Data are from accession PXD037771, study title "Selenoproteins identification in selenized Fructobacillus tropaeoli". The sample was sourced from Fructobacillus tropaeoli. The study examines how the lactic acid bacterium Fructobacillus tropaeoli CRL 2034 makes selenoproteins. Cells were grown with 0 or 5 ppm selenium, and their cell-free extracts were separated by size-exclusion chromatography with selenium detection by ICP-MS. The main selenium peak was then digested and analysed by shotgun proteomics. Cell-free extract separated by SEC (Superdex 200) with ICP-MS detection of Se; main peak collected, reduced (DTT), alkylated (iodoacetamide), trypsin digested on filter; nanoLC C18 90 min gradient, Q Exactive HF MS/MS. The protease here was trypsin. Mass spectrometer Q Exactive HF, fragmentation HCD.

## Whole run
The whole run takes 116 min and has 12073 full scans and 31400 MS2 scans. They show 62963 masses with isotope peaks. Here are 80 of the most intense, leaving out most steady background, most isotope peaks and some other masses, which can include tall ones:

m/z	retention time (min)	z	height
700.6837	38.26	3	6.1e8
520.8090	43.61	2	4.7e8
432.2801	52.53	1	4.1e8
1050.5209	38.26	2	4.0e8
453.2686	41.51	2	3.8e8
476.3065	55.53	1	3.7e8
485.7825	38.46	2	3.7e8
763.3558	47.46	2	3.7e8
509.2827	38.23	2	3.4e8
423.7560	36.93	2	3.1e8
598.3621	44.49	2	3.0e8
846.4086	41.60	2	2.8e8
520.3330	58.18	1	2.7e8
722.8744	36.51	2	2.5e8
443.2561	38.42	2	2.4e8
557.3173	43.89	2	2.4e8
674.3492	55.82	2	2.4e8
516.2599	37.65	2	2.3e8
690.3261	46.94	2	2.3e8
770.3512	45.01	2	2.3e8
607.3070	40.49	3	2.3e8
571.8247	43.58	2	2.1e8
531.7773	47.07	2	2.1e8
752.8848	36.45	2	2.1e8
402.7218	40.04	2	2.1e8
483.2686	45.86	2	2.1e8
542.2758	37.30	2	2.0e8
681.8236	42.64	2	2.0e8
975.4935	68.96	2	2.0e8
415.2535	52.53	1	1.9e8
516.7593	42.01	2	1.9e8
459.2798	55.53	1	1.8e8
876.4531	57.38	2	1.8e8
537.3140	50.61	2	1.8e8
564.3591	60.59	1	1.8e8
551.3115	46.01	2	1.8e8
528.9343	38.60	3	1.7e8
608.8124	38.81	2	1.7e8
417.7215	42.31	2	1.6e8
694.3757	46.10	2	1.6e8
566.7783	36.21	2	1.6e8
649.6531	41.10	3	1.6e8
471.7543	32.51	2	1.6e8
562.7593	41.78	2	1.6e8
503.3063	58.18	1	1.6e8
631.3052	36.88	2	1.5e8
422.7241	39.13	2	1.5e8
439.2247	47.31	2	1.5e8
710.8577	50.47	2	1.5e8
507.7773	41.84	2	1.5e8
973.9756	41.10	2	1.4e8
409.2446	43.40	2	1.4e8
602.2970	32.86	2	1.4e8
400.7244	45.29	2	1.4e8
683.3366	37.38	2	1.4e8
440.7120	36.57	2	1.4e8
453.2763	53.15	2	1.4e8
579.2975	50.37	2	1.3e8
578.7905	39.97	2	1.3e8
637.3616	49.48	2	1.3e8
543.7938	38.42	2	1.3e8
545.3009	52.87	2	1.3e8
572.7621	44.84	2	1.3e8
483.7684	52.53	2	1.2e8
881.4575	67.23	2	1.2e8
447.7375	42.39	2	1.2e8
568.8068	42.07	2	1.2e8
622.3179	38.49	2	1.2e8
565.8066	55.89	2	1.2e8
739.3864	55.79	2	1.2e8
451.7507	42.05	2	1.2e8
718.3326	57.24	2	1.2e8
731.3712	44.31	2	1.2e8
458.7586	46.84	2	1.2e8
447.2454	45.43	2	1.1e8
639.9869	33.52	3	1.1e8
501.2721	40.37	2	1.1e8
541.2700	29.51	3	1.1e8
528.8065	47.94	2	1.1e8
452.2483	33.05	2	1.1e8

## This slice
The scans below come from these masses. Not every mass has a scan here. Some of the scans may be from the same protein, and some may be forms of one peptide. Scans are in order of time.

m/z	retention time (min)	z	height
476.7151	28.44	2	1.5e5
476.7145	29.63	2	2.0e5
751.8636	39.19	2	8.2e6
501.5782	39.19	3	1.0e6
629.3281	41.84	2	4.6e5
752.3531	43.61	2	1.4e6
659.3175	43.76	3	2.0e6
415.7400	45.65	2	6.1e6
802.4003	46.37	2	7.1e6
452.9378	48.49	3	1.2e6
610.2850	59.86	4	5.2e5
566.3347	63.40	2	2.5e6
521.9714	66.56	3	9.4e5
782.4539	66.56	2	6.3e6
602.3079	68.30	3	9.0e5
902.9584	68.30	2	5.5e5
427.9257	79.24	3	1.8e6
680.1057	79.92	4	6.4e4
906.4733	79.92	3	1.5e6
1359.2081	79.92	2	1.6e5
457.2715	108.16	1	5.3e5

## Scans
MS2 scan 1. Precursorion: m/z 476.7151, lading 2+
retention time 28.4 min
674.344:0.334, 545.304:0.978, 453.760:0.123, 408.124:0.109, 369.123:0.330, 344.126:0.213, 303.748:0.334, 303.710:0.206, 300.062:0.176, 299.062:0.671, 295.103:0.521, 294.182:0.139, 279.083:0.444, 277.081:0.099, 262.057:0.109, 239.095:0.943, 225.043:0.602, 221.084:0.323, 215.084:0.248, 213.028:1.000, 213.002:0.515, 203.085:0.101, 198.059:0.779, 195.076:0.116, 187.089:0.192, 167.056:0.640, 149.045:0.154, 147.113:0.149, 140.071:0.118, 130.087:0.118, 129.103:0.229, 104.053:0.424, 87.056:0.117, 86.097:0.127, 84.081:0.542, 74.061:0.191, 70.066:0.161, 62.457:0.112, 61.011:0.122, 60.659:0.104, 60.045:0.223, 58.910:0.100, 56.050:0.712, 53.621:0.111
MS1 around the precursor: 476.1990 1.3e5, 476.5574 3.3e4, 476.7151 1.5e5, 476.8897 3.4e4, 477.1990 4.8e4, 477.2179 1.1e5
Assignment: MM[Oxidation]EPTTAR
Confidence: leaning
Could also be: M[Oxidation]MEPTTAR [doubtful]
From: Cell shape-determining protein MreB (mreB, A0ABM9MQR5)
Labelled peaks, assuming the first:
y5: 545.304
y6: 674.344
b2: 279.083
b3: 408.124
b2-CH4SO: 215.084
b3-CH4SO: 344.126
immonium P: 70.066
immonium T: 74.061
immonium M: 104.053

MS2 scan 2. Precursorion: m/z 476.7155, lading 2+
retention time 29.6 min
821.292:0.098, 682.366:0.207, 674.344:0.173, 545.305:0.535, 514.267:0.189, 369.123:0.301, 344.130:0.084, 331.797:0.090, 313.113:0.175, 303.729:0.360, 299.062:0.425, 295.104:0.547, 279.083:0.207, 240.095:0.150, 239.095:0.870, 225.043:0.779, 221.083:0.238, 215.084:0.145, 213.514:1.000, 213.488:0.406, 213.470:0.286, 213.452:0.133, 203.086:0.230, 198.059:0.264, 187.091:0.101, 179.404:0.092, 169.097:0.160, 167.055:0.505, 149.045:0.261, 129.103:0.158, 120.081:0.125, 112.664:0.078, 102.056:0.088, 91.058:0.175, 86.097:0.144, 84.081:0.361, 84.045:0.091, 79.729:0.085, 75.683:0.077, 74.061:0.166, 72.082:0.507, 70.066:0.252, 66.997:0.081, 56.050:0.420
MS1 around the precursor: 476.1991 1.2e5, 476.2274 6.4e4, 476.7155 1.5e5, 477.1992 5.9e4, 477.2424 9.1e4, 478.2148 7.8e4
Assignment: M[Oxidation]MEPTTAR
Confidence: tentative
Could also be: MM[Oxidation]EPTTAR [doubtful]
From: Cell shape-determining protein MreB (mreB, A0ABM9MQR5)
Labelled peaks, assuming the first:
y5: 545.305
y6: 674.344
b2: 279.083
b2-CH4SO: 215.084
b3-CH4SO: 344.130
immonium P: 70.066
immonium T: 74.061
immonium E-H2O: 84.045
immonium E: 102.056

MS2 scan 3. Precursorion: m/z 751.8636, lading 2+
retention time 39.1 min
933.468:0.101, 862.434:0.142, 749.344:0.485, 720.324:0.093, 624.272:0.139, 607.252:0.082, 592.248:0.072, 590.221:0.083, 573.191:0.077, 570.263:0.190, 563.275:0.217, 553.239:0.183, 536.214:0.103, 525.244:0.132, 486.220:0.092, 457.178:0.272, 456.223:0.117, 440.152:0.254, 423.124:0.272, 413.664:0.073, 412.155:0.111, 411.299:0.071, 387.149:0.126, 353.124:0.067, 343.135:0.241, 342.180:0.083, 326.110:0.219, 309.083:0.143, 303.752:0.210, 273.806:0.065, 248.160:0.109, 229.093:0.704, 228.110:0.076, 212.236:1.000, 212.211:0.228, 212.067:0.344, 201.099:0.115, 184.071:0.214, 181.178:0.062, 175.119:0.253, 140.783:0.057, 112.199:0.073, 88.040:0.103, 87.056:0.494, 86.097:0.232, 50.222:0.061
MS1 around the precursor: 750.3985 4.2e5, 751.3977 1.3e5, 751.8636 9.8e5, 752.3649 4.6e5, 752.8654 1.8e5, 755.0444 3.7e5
Assignment: NNNNLAIGESTAER
Confidence: confident
Could also be: none close
From: Cell shape-determining protein MreB (mreB, A0ABM9MQR5)
Labelled peaks:
y1: 175.119
y5: 563.275
y7: 749.344
y8: 862.434
y9: 933.468
b2: 229.093
b3: 343.135
b4: 457.178
b5: 570.263
b2-NH3: 212.067
b3-NH3: 326.110
b4-NH3: 440.152
b5-NH3: 553.239
b6-NH3: 624.272
a1: 87.056
a2: 201.099
int NNL: 342.180
int NNNL: 456.223
immonium L/I: 86.097

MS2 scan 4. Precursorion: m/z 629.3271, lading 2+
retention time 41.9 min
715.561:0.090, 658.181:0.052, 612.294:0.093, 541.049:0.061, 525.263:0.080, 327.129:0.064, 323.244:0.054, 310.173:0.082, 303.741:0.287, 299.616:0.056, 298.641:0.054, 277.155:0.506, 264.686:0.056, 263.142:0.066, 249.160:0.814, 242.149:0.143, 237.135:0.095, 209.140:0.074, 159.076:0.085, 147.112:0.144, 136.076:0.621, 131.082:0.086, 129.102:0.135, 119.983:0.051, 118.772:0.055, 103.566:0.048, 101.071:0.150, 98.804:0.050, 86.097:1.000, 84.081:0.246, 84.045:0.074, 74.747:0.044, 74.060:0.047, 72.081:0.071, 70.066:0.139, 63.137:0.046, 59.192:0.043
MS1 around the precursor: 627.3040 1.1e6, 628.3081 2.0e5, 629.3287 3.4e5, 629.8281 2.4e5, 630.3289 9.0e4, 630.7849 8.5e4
Assignment: LYLQQSSQYK
Confidence: confident
Could also be: none close
From: DNA replication and repair protein RecF (recF, A0A3F3H478)
Labelled peaks:
y1: 147.112
y2: 310.173
y4: 525.263
y5: 612.294
b2: 277.155
y1-H2O: 129.102
a2: 249.160
int LQ: 242.149
immonium Q-NH3: 84.045
immonium K-NH3: 84.081
immonium L/I: 86.097
immonium Q: 101.071
immonium Y: 136.076

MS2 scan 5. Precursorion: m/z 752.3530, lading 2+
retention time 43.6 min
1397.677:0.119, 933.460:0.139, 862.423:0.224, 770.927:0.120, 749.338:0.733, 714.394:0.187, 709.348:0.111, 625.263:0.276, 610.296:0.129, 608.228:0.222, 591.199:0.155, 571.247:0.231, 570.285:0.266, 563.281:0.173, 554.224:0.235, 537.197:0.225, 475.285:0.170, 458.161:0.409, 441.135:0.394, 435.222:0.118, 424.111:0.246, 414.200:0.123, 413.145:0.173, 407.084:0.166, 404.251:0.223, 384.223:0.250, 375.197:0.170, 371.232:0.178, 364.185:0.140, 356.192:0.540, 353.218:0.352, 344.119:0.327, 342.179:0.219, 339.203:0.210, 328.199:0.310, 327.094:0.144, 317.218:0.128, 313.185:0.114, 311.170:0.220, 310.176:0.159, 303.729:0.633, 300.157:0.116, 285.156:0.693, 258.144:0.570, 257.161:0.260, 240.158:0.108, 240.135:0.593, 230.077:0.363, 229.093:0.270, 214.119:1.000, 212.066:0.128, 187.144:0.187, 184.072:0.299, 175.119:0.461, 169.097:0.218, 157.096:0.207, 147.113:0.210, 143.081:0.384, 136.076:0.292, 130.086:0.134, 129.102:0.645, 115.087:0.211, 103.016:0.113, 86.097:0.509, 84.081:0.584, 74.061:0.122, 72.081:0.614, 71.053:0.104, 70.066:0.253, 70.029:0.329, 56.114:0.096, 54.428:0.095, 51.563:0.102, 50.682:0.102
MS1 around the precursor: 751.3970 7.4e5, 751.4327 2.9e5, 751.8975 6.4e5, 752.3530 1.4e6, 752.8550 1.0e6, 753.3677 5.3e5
Assignment: NN[Deamidated]NNLAIGESTAER
Confidence: doubtful
Could also be: NNN[Deamidated]NLAIGESTAER [doubtful]; N[Deamidated]NNNLAIGESTAER [doubtful]
From: Cell shape-determining protein MreB (mreB, A0ABM9MQR5)
Labelled peaks, assuming the first:
y1: 175.119
y3: 375.197
y5: 563.281
y7: 749.338
y8: 862.423
y9: 933.460
b2: 230.077
b3: 344.119
b4: 458.161
b5: 571.247
b2-H2O: 212.066
b3-NH3: 327.094
b4-NH3: 441.135
b5-NH3: 554.224
int IGE: 300.157
immonium T: 74.061
immonium L/I: 86.097

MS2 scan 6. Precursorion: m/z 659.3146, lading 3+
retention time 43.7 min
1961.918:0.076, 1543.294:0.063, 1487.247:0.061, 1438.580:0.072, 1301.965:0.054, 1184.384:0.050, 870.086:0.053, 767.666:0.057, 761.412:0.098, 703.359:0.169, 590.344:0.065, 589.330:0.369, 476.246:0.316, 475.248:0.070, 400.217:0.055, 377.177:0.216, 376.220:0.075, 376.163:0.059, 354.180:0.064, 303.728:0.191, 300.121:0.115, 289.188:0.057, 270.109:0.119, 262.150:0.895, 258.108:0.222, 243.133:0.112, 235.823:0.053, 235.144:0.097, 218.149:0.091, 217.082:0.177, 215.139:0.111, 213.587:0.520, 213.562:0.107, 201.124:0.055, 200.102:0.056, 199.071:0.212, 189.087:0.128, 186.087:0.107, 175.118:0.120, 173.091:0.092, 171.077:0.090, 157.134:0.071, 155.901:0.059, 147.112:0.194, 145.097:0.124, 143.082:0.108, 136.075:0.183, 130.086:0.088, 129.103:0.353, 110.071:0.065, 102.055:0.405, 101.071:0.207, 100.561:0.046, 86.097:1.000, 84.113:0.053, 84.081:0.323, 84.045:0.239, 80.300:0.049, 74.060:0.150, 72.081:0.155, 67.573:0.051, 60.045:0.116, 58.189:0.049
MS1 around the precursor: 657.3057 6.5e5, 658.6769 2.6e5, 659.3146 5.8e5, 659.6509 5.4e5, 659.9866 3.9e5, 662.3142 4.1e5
Assignment: LEYHQAQESETALVDSR
Confidence: fairly confident
Could also be: none close
From: DUF2508 family protein (FTRO_0070830, A0A3F3HGC7)
Labelled peaks:
y1: 175.118
y2: 262.150
y3: 377.177
y4: 476.246
y5: 589.330
y7: 761.412
b2: 243.133
a2: 215.139
immonium S: 60.045
immonium V: 72.081
immonium T: 74.060
immonium E-H2O: 84.045
immonium L/I: 86.097
immonium Q: 101.071
immonium E: 102.055
immonium H: 110.071
immonium Y: 136.075

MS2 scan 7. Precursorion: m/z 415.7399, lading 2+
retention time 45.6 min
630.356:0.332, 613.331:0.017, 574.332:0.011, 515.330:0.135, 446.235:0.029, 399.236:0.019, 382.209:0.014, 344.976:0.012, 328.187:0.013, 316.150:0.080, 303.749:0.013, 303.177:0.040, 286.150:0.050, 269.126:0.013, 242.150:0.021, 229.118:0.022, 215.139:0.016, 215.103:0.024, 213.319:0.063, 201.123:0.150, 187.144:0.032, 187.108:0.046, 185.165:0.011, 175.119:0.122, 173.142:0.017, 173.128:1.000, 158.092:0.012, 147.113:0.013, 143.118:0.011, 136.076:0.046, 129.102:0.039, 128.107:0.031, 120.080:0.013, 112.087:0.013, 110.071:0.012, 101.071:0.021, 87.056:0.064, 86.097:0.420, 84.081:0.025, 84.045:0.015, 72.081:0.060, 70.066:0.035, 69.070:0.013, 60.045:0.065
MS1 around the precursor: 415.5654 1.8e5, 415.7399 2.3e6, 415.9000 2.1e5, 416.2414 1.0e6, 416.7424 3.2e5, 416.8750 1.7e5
Assignment: SLDVLQR
Confidence: confident
Could also be: none close
From: Cell shape-determining protein MreB (mreB, A0ABM9MQR5)
Labelled peaks:
y1: 175.119
y2: 303.177
y4: 515.330
y5: 630.356
b2: 201.123
b3: 316.150
y1-NH3: 158.092
y2-NH3: 286.150
y3-NH3: 399.236
y5-NH3: 613.331
a1: 60.045
a2: 173.128
int DV-CO: 187.108
int DV: 215.103
int LD: 229.118
int LQ: 242.150
int LDV: 328.187
immonium V: 72.081
immonium Q-NH3: 84.045
immonium L/I: 86.097
immonium Q: 101.071
immonium R-NH3: 112.087

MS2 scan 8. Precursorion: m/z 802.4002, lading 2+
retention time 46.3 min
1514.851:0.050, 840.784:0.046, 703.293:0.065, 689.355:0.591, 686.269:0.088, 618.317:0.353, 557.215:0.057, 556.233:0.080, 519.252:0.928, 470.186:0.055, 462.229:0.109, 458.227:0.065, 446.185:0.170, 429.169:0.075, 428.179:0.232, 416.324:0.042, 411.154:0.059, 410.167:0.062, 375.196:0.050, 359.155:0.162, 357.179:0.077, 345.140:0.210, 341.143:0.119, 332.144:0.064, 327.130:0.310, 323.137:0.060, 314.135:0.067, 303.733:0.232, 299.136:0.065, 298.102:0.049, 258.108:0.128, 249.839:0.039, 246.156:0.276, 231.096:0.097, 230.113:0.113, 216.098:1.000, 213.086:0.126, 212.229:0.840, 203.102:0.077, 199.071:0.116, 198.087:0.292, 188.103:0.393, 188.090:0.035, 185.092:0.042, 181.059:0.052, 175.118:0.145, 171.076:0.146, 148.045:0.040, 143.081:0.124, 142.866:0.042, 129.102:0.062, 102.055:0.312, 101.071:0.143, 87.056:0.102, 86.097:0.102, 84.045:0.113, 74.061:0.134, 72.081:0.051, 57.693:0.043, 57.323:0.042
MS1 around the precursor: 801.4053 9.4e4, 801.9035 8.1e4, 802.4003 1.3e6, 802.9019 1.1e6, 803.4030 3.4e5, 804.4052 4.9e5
Assignment: NTETQEVIAVGSEAR
Confidence: confident
Could also be: none close
From: Cell shape-determining protein MreB (mreB, A0ABM9MQR5)
Labelled peaks:
y1: 175.118
y2: 246.156
y3: 375.196
y4: 462.229
y5: 519.252
y6: 618.317
y7: 689.355
b2: 216.098
b3: 345.140
b4: 446.185
b6: 703.293
b2-H2O: 198.087
b2-NH3: 199.071
b3-H2O: 327.130
b4-H2O: 428.179
b5-H2O: 556.233
b5-NH3: 557.215
b6-NH3: 686.269
a1: 87.056
a2: 188.103
int TE-CO: 203.102
int TE-H2O: 213.086
int TQ: 230.113
int TE: 231.096
int QE: 258.108
int TET-H2O: 314.135
int TET: 332.144
int ETQ-H2O: 341.143
int QEV: 357.179
int ETQ: 359.155
immonium V: 72.081
immonium T: 74.061
immonium E-H2O: 84.045
immonium L/I: 86.097
immonium Q: 101.071
immonium E: 102.055

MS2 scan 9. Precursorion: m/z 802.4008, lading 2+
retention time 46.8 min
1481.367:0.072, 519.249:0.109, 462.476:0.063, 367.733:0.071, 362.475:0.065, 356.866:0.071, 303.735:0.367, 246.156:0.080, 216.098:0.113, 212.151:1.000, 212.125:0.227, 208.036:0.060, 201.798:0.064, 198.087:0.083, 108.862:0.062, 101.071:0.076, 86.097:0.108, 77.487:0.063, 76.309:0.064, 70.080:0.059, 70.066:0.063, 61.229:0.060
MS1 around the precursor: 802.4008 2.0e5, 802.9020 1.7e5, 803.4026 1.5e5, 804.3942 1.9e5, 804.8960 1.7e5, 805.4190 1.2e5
The same precursor as scan 8 and at about the same time. Recurring here: scan 8's b2, y2 and y5.
Assignment: NTETQEVIAVGSEAR
Confidence: tentative
Could also be: none close
From: Cell shape-determining protein MreB (mreB, A0ABM9MQR5), if the peptide is right
Labelled peaks:
y2: 246.156
y5: 519.249
b2: 216.098
b2-H2O: 198.087
immonium L/I: 86.097
immonium Q: 101.071

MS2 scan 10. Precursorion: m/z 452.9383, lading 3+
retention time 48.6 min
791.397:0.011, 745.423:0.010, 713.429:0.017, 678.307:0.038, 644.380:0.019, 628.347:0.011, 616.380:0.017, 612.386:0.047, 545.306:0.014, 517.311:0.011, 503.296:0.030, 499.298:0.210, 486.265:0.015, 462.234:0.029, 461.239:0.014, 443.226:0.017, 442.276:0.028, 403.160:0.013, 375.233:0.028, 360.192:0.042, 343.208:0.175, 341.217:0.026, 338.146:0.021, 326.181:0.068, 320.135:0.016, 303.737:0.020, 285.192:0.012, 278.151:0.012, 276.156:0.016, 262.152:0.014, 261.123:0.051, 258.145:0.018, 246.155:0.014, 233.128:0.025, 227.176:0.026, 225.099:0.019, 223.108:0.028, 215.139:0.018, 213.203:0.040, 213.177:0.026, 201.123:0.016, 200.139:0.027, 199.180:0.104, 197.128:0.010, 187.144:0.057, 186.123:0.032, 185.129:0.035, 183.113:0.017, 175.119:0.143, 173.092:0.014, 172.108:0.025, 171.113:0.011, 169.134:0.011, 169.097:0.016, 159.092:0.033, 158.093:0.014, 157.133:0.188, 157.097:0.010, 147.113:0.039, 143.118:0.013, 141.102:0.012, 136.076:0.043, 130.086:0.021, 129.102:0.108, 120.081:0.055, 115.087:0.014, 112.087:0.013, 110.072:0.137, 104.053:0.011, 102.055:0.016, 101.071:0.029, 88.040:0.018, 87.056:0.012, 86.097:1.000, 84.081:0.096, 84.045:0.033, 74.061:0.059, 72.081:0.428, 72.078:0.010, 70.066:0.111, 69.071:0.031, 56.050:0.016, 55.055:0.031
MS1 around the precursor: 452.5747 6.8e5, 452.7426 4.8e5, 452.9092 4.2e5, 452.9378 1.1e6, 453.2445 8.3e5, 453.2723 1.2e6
Assignment: VGKPYVTLGVPAR
Confidence: confident
Could also be: none close
From: Cell shape-determining protein MreB (mreB, A0ABM9MQR5)
Labelled peaks:
y1: 175.119
y2: 246.155
y3: 343.208
y3^2: 172.108
y4: 442.276
y5: 499.298
y6: 612.386
y7: 713.429
b2: 157.097
b3: 285.192
b5: 545.306
b6: 644.380
b7: 745.423
y1-NH3: 158.093
y3-NH3: 326.181
b4-NH3^2: 183.113
a2: 129.102
a5: 517.311
a6: 616.380
int PA-CO: 141.102
int LG-CO: 143.118
int PA: 169.097
int VP-CO: 169.134
int LG: 171.113
int GK: 186.123
int TL-CO: 187.144
int VP: 197.128
int VT: 201.123
int TL: 215.139
int PY-CO: 233.128
int PY: 261.123
int PYV: 360.192
int PYVT: 461.239
immonium P: 70.066
immonium V: 72.081
immonium T: 74.061
immonium K-NH3: 84.081
immonium L/I: 86.097
immonium R-NH3: 112.087
immonium Y: 136.076

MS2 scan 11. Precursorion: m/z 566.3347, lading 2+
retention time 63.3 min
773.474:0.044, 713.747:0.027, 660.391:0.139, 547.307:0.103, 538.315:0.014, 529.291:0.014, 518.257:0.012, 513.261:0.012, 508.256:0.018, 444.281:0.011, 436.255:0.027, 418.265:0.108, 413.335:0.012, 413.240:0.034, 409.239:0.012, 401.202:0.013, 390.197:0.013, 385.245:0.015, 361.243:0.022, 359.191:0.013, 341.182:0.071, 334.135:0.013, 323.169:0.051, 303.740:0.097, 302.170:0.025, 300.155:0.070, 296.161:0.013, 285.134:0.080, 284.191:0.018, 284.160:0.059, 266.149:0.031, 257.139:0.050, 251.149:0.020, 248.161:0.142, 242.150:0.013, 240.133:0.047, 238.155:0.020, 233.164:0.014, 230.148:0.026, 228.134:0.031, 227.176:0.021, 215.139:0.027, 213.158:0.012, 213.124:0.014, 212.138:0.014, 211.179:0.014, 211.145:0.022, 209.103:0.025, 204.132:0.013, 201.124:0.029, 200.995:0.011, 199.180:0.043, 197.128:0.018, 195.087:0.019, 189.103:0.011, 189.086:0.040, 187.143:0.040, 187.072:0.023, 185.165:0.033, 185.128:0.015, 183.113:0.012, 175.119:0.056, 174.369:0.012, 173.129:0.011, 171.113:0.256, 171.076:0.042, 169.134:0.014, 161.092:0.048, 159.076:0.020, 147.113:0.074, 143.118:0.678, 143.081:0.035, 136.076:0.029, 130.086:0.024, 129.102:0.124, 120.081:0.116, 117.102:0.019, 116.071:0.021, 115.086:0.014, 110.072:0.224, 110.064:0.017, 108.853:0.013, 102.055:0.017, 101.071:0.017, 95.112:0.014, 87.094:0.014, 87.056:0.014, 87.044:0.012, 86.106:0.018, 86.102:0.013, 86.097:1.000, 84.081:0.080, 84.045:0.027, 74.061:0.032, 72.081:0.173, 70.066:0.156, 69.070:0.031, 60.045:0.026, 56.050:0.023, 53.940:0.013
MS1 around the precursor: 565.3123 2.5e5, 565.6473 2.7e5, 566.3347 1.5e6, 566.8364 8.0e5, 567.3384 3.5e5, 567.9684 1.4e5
Assignment: GLSTLIEGITK
Confidence: confident
Could also be: none close
From: Cell shape-determining protein MreB (mreB, A0ABM9MQR5)
Labelled peaks:
y1: 147.113
y2: 248.161
y3: 361.243
y4: 418.265
y5: 547.307
y6: 660.391
y7: 773.474
b2: 171.113
b4: 359.191
y1-H2O: 129.102
y1-NH3: 130.086
y5-H2O: 529.291
b3-H2O: 240.133
b4-H2O: 341.182
a2: 143.118
a3: 230.148
int EG-CO: 159.076
int ST-CO: 161.092
int ST-H2O: 171.076
int LS-CO: 173.129
int LS-H2O: 183.113
int EG: 187.072
int TL-CO: 187.143
int ST: 189.086
int TL-H2O: 197.128
int LI-CO: 199.180
int LS: 201.124
int TL: 215.139
int LI: 227.176
int LST-H2O: 284.160
int IEG: 300.155
int LST: 302.170
int EGIT: 401.202
int LIEG: 413.240
immonium S: 60.045
immonium T: 74.061
immonium E-H2O: 84.045
immonium K-NH3: 84.081
immonium L/I: 86.097
immonium E: 102.055

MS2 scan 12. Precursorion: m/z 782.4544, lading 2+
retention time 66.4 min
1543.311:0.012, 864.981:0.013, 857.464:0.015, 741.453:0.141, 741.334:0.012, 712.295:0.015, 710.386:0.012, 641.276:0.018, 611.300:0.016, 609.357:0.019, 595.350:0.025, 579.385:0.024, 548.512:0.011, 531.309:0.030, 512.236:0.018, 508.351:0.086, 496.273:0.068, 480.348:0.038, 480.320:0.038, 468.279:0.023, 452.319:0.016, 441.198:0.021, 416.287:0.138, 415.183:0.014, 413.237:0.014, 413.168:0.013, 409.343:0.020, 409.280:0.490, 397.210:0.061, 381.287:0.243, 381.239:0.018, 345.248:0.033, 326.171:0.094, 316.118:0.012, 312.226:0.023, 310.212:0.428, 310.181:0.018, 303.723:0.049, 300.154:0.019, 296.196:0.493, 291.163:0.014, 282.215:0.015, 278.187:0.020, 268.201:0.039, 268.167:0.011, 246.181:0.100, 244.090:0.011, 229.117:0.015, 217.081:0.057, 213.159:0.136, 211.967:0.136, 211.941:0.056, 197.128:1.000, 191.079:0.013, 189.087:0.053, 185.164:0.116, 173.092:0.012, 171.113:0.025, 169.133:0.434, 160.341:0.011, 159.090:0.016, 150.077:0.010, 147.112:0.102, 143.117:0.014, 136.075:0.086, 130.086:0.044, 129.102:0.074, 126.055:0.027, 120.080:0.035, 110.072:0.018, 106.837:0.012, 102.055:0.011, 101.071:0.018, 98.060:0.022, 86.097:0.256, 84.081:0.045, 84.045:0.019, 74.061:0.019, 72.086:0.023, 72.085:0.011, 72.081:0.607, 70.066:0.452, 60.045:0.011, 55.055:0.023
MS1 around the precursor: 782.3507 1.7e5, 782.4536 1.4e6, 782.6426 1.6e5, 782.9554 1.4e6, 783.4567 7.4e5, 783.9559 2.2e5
Assignment: VPVIVAEDPLDAVVK
Confidence: confident
Could also be: none close
From: Cell shape-determining protein MreB (mreB, A0ABM9MQR5)
Labelled peaks:
y1: 147.112
y2: 246.181
y3: 345.248
y4: 416.287
y5: 531.309
y7: 741.453
b2: 197.128
b3: 296.196
b4: 409.280
b5: 508.351
b6: 579.385
y1-H2O: 129.102
y1-NH3: 130.086
b3-H2O: 278.187
a2: 169.133
a3: 268.201
a4: 381.287
int VA-CO: 143.117
int VA: 171.113
int VI-CO: 185.164
int VI: 213.159
int LD: 229.117
int VAE: 300.154
int PVI: 310.212
int VIV: 312.226
int DPL: 326.171
int PLDA: 397.210
int AEDP: 413.168
int IVAE: 413.237
int VAED: 415.183
int DPLD: 441.198
int PVIVA: 480.320
int PLDAV: 496.273
int PVIVAE: 609.357
immonium P: 70.066
immonium V: 72.081
immonium E-H2O: 84.045
immonium K-NH3: 84.081
immonium L/I: 86.097
immonium E: 102.055

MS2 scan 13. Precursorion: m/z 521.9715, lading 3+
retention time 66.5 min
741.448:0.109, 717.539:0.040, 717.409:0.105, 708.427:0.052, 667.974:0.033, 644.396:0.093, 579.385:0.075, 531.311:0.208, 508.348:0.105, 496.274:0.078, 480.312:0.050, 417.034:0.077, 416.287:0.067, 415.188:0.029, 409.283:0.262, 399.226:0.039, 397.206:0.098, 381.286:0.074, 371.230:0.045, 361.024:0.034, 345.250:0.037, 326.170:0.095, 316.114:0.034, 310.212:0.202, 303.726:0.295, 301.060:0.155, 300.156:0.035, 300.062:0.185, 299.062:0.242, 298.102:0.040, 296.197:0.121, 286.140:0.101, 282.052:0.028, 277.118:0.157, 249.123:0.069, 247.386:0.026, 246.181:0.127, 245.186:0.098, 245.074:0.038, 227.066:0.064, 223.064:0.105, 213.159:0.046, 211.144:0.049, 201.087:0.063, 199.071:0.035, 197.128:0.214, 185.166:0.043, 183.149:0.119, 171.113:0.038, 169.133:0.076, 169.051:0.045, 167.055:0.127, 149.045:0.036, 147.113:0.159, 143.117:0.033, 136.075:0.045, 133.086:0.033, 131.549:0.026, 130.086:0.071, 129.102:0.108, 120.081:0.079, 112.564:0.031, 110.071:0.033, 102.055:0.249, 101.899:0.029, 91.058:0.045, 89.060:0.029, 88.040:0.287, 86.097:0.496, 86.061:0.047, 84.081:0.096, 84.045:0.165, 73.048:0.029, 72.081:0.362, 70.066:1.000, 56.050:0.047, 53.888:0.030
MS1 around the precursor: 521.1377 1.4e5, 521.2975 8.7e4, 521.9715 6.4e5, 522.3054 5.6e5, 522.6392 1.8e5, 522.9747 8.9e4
The same neutral mass as scan 12, at another charge and at about the same time. The peaks in common include scan 12's b5, b6, y1, y2, y3, y4, y5 and y7.
Assignment: VPVIVAEDPLDAVVK
Confidence: confident
Could also be: none close
From: Cell shape-determining protein MreB (mreB, A0ABM9MQR5)
Labelled peaks:
y1: 147.113
y2: 246.181
y3: 345.250
y4: 416.287
y5: 531.311
y6: 644.396
y7: 741.448
y7^2: 371.230
b2: 197.128
b3: 296.197
b4: 409.283
b5: 508.348
b6: 579.385
b7: 708.427
y1-H2O: 129.102
y1-NH3: 130.086
a2: 169.133
a4: 381.286
int VA-CO: 143.117
int VA: 171.113
int PL-CO: 183.149
int VI-CO: 185.166
int AE: 201.087
int PL: 211.144
int VI: 213.159
int ED-H2O: 227.066
int ED: 245.074
int DAV: 286.140
int AED-H2O: 298.102
int VAE: 300.156
int PVI: 310.212
int AED: 316.114
int DPL: 326.170
int PLDA: 397.206
int LDAV: 399.226
int PLDAV: 496.274
immonium P: 70.066
immonium V: 72.081
immonium E-H2O: 84.045
immonium K-NH3: 84.081
immonium L/I: 86.097
immonium D: 88.040
immonium E: 102.055

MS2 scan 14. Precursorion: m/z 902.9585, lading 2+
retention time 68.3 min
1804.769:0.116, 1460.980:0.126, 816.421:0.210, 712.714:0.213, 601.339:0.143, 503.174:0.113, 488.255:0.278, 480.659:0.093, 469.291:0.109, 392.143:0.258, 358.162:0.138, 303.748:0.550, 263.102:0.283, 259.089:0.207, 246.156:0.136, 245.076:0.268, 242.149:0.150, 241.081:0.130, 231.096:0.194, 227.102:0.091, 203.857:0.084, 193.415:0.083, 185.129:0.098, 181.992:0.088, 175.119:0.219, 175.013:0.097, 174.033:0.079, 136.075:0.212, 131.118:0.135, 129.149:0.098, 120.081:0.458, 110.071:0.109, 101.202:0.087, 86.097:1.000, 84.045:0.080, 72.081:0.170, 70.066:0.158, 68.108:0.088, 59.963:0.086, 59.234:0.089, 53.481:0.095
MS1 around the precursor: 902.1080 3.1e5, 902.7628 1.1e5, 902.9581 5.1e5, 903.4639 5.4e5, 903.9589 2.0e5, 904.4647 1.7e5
Assignment: EEFDELLLSQINQAR
Confidence: fairly confident
Could also be: none close
From: DUF2508 family protein (FTRO_0070830, A0A3F3HGC7)
Labelled peaks:
y1: 175.119
y2: 246.156
y4: 488.255
y5: 601.339
y7: 816.421
b2: 259.089
b2-H2O: 241.081
b4-H2O: 503.174
a2: 231.096
int QI: 242.149
int DE: 245.076
int FD: 263.102
int DEL: 358.162
int EFD: 392.143
immonium E-H2O: 84.045
immonium L/I: 86.097
immonium F: 120.081

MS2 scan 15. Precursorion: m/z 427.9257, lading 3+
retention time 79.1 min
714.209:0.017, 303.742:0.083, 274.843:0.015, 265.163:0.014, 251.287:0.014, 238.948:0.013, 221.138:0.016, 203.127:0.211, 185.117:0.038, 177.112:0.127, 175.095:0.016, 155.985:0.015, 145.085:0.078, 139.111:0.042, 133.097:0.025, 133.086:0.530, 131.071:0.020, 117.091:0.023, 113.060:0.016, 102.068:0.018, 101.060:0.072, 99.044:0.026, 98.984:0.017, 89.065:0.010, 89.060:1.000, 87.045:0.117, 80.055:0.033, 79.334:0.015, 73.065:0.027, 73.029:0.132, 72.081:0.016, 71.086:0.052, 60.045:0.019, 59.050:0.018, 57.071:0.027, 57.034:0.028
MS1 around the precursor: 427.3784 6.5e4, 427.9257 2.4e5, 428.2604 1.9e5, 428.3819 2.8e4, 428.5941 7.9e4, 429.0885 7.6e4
Assignment: none found

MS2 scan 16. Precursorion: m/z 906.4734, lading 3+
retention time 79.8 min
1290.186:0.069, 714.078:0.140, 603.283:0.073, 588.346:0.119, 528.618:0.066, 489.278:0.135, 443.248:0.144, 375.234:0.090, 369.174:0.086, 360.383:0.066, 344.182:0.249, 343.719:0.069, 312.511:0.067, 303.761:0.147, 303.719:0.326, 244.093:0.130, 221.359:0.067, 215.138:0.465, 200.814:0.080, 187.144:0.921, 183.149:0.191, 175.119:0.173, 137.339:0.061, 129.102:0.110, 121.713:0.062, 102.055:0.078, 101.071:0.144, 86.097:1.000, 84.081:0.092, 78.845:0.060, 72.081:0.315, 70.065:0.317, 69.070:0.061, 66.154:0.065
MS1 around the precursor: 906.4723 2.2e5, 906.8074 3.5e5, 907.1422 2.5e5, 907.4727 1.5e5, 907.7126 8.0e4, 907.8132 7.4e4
Assignment: TIEVSAYDVATAIQDPINEVVNSIR
Confidence: fairly confident
Could also be: none close
From: a variant or close relative of Cell shape-determining protein MreB (mreB, A0ABM9MQR5)
Labelled peaks:
y1: 175.119
y3: 375.234
y4: 489.278
y5: 588.346
b2: 215.138
b3: 344.182
b4: 443.248
a2: 187.144
int QD: 244.093
immonium P: 70.065
immonium V: 72.081
immonium L/I: 86.097
immonium Q: 101.071
immonium E: 102.055

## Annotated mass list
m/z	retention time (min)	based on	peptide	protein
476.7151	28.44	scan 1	MM[Oxidation]EPTTAR (site uncertain)	mreB
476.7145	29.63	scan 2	M[Oxidation]MEPTTAR (site uncertain)	mreB
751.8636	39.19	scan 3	NNNNLAIGESTAER	mreB
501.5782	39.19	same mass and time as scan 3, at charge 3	NNNNLAIGESTAER	mreB
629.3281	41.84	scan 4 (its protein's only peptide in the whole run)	LYLQQSSQYK	recF (rests on one peptide)
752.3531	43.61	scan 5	NN[Deamidated]NNLAIGESTAER (site uncertain)	mreB
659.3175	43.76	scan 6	LEYHQAQESETALVDSR	DUF2508 family protein (A0A3F3HGC7)
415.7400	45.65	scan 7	SLDVLQR	mreB
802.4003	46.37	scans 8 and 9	NTETQEVIAVGSEAR	mreB
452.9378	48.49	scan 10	VGKPYVTLGVPAR	mreB
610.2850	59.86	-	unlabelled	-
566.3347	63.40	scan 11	GLSTLIEGITK	mreB
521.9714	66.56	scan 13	VPVIVAEDPLDAVVK	mreB
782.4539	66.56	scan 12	VPVIVAEDPLDAVVK	mreB
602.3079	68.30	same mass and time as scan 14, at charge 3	EEFDELLLSQINQAR	DUF2508 family protein (A0A3F3HGC7)
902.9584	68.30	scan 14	EEFDELLLSQINQAR	DUF2508 family protein (A0A3F3HGC7)
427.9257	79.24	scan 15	unlabelled	-
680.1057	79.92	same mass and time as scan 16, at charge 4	TIEVSAYDVATAIQDPINEVVNSIR	a variant or close relative of mreB
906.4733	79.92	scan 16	TIEVSAYDVATAIQDPINEVVNSIR	a variant or close relative of mreB
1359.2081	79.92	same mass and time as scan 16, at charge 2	TIEVSAYDVATAIQDPINEVVNSIR	a variant or close relative of mreB
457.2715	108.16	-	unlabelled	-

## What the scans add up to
- Scans 1, 2, 3, 5, 7, 8, 10, 11, 12, 13 and 16: 8 peptides of Cell shape-determining protein MreB (mreB, A0ABM9MQR5) or of its close relatives. Scan 9 may belong here too.
- Scans 6 and 14: 2 peptides of DUF2508 family protein (FTRO_0070830, A0A3F3HGC7). These scans cover residues 15-46 of its 88 residues.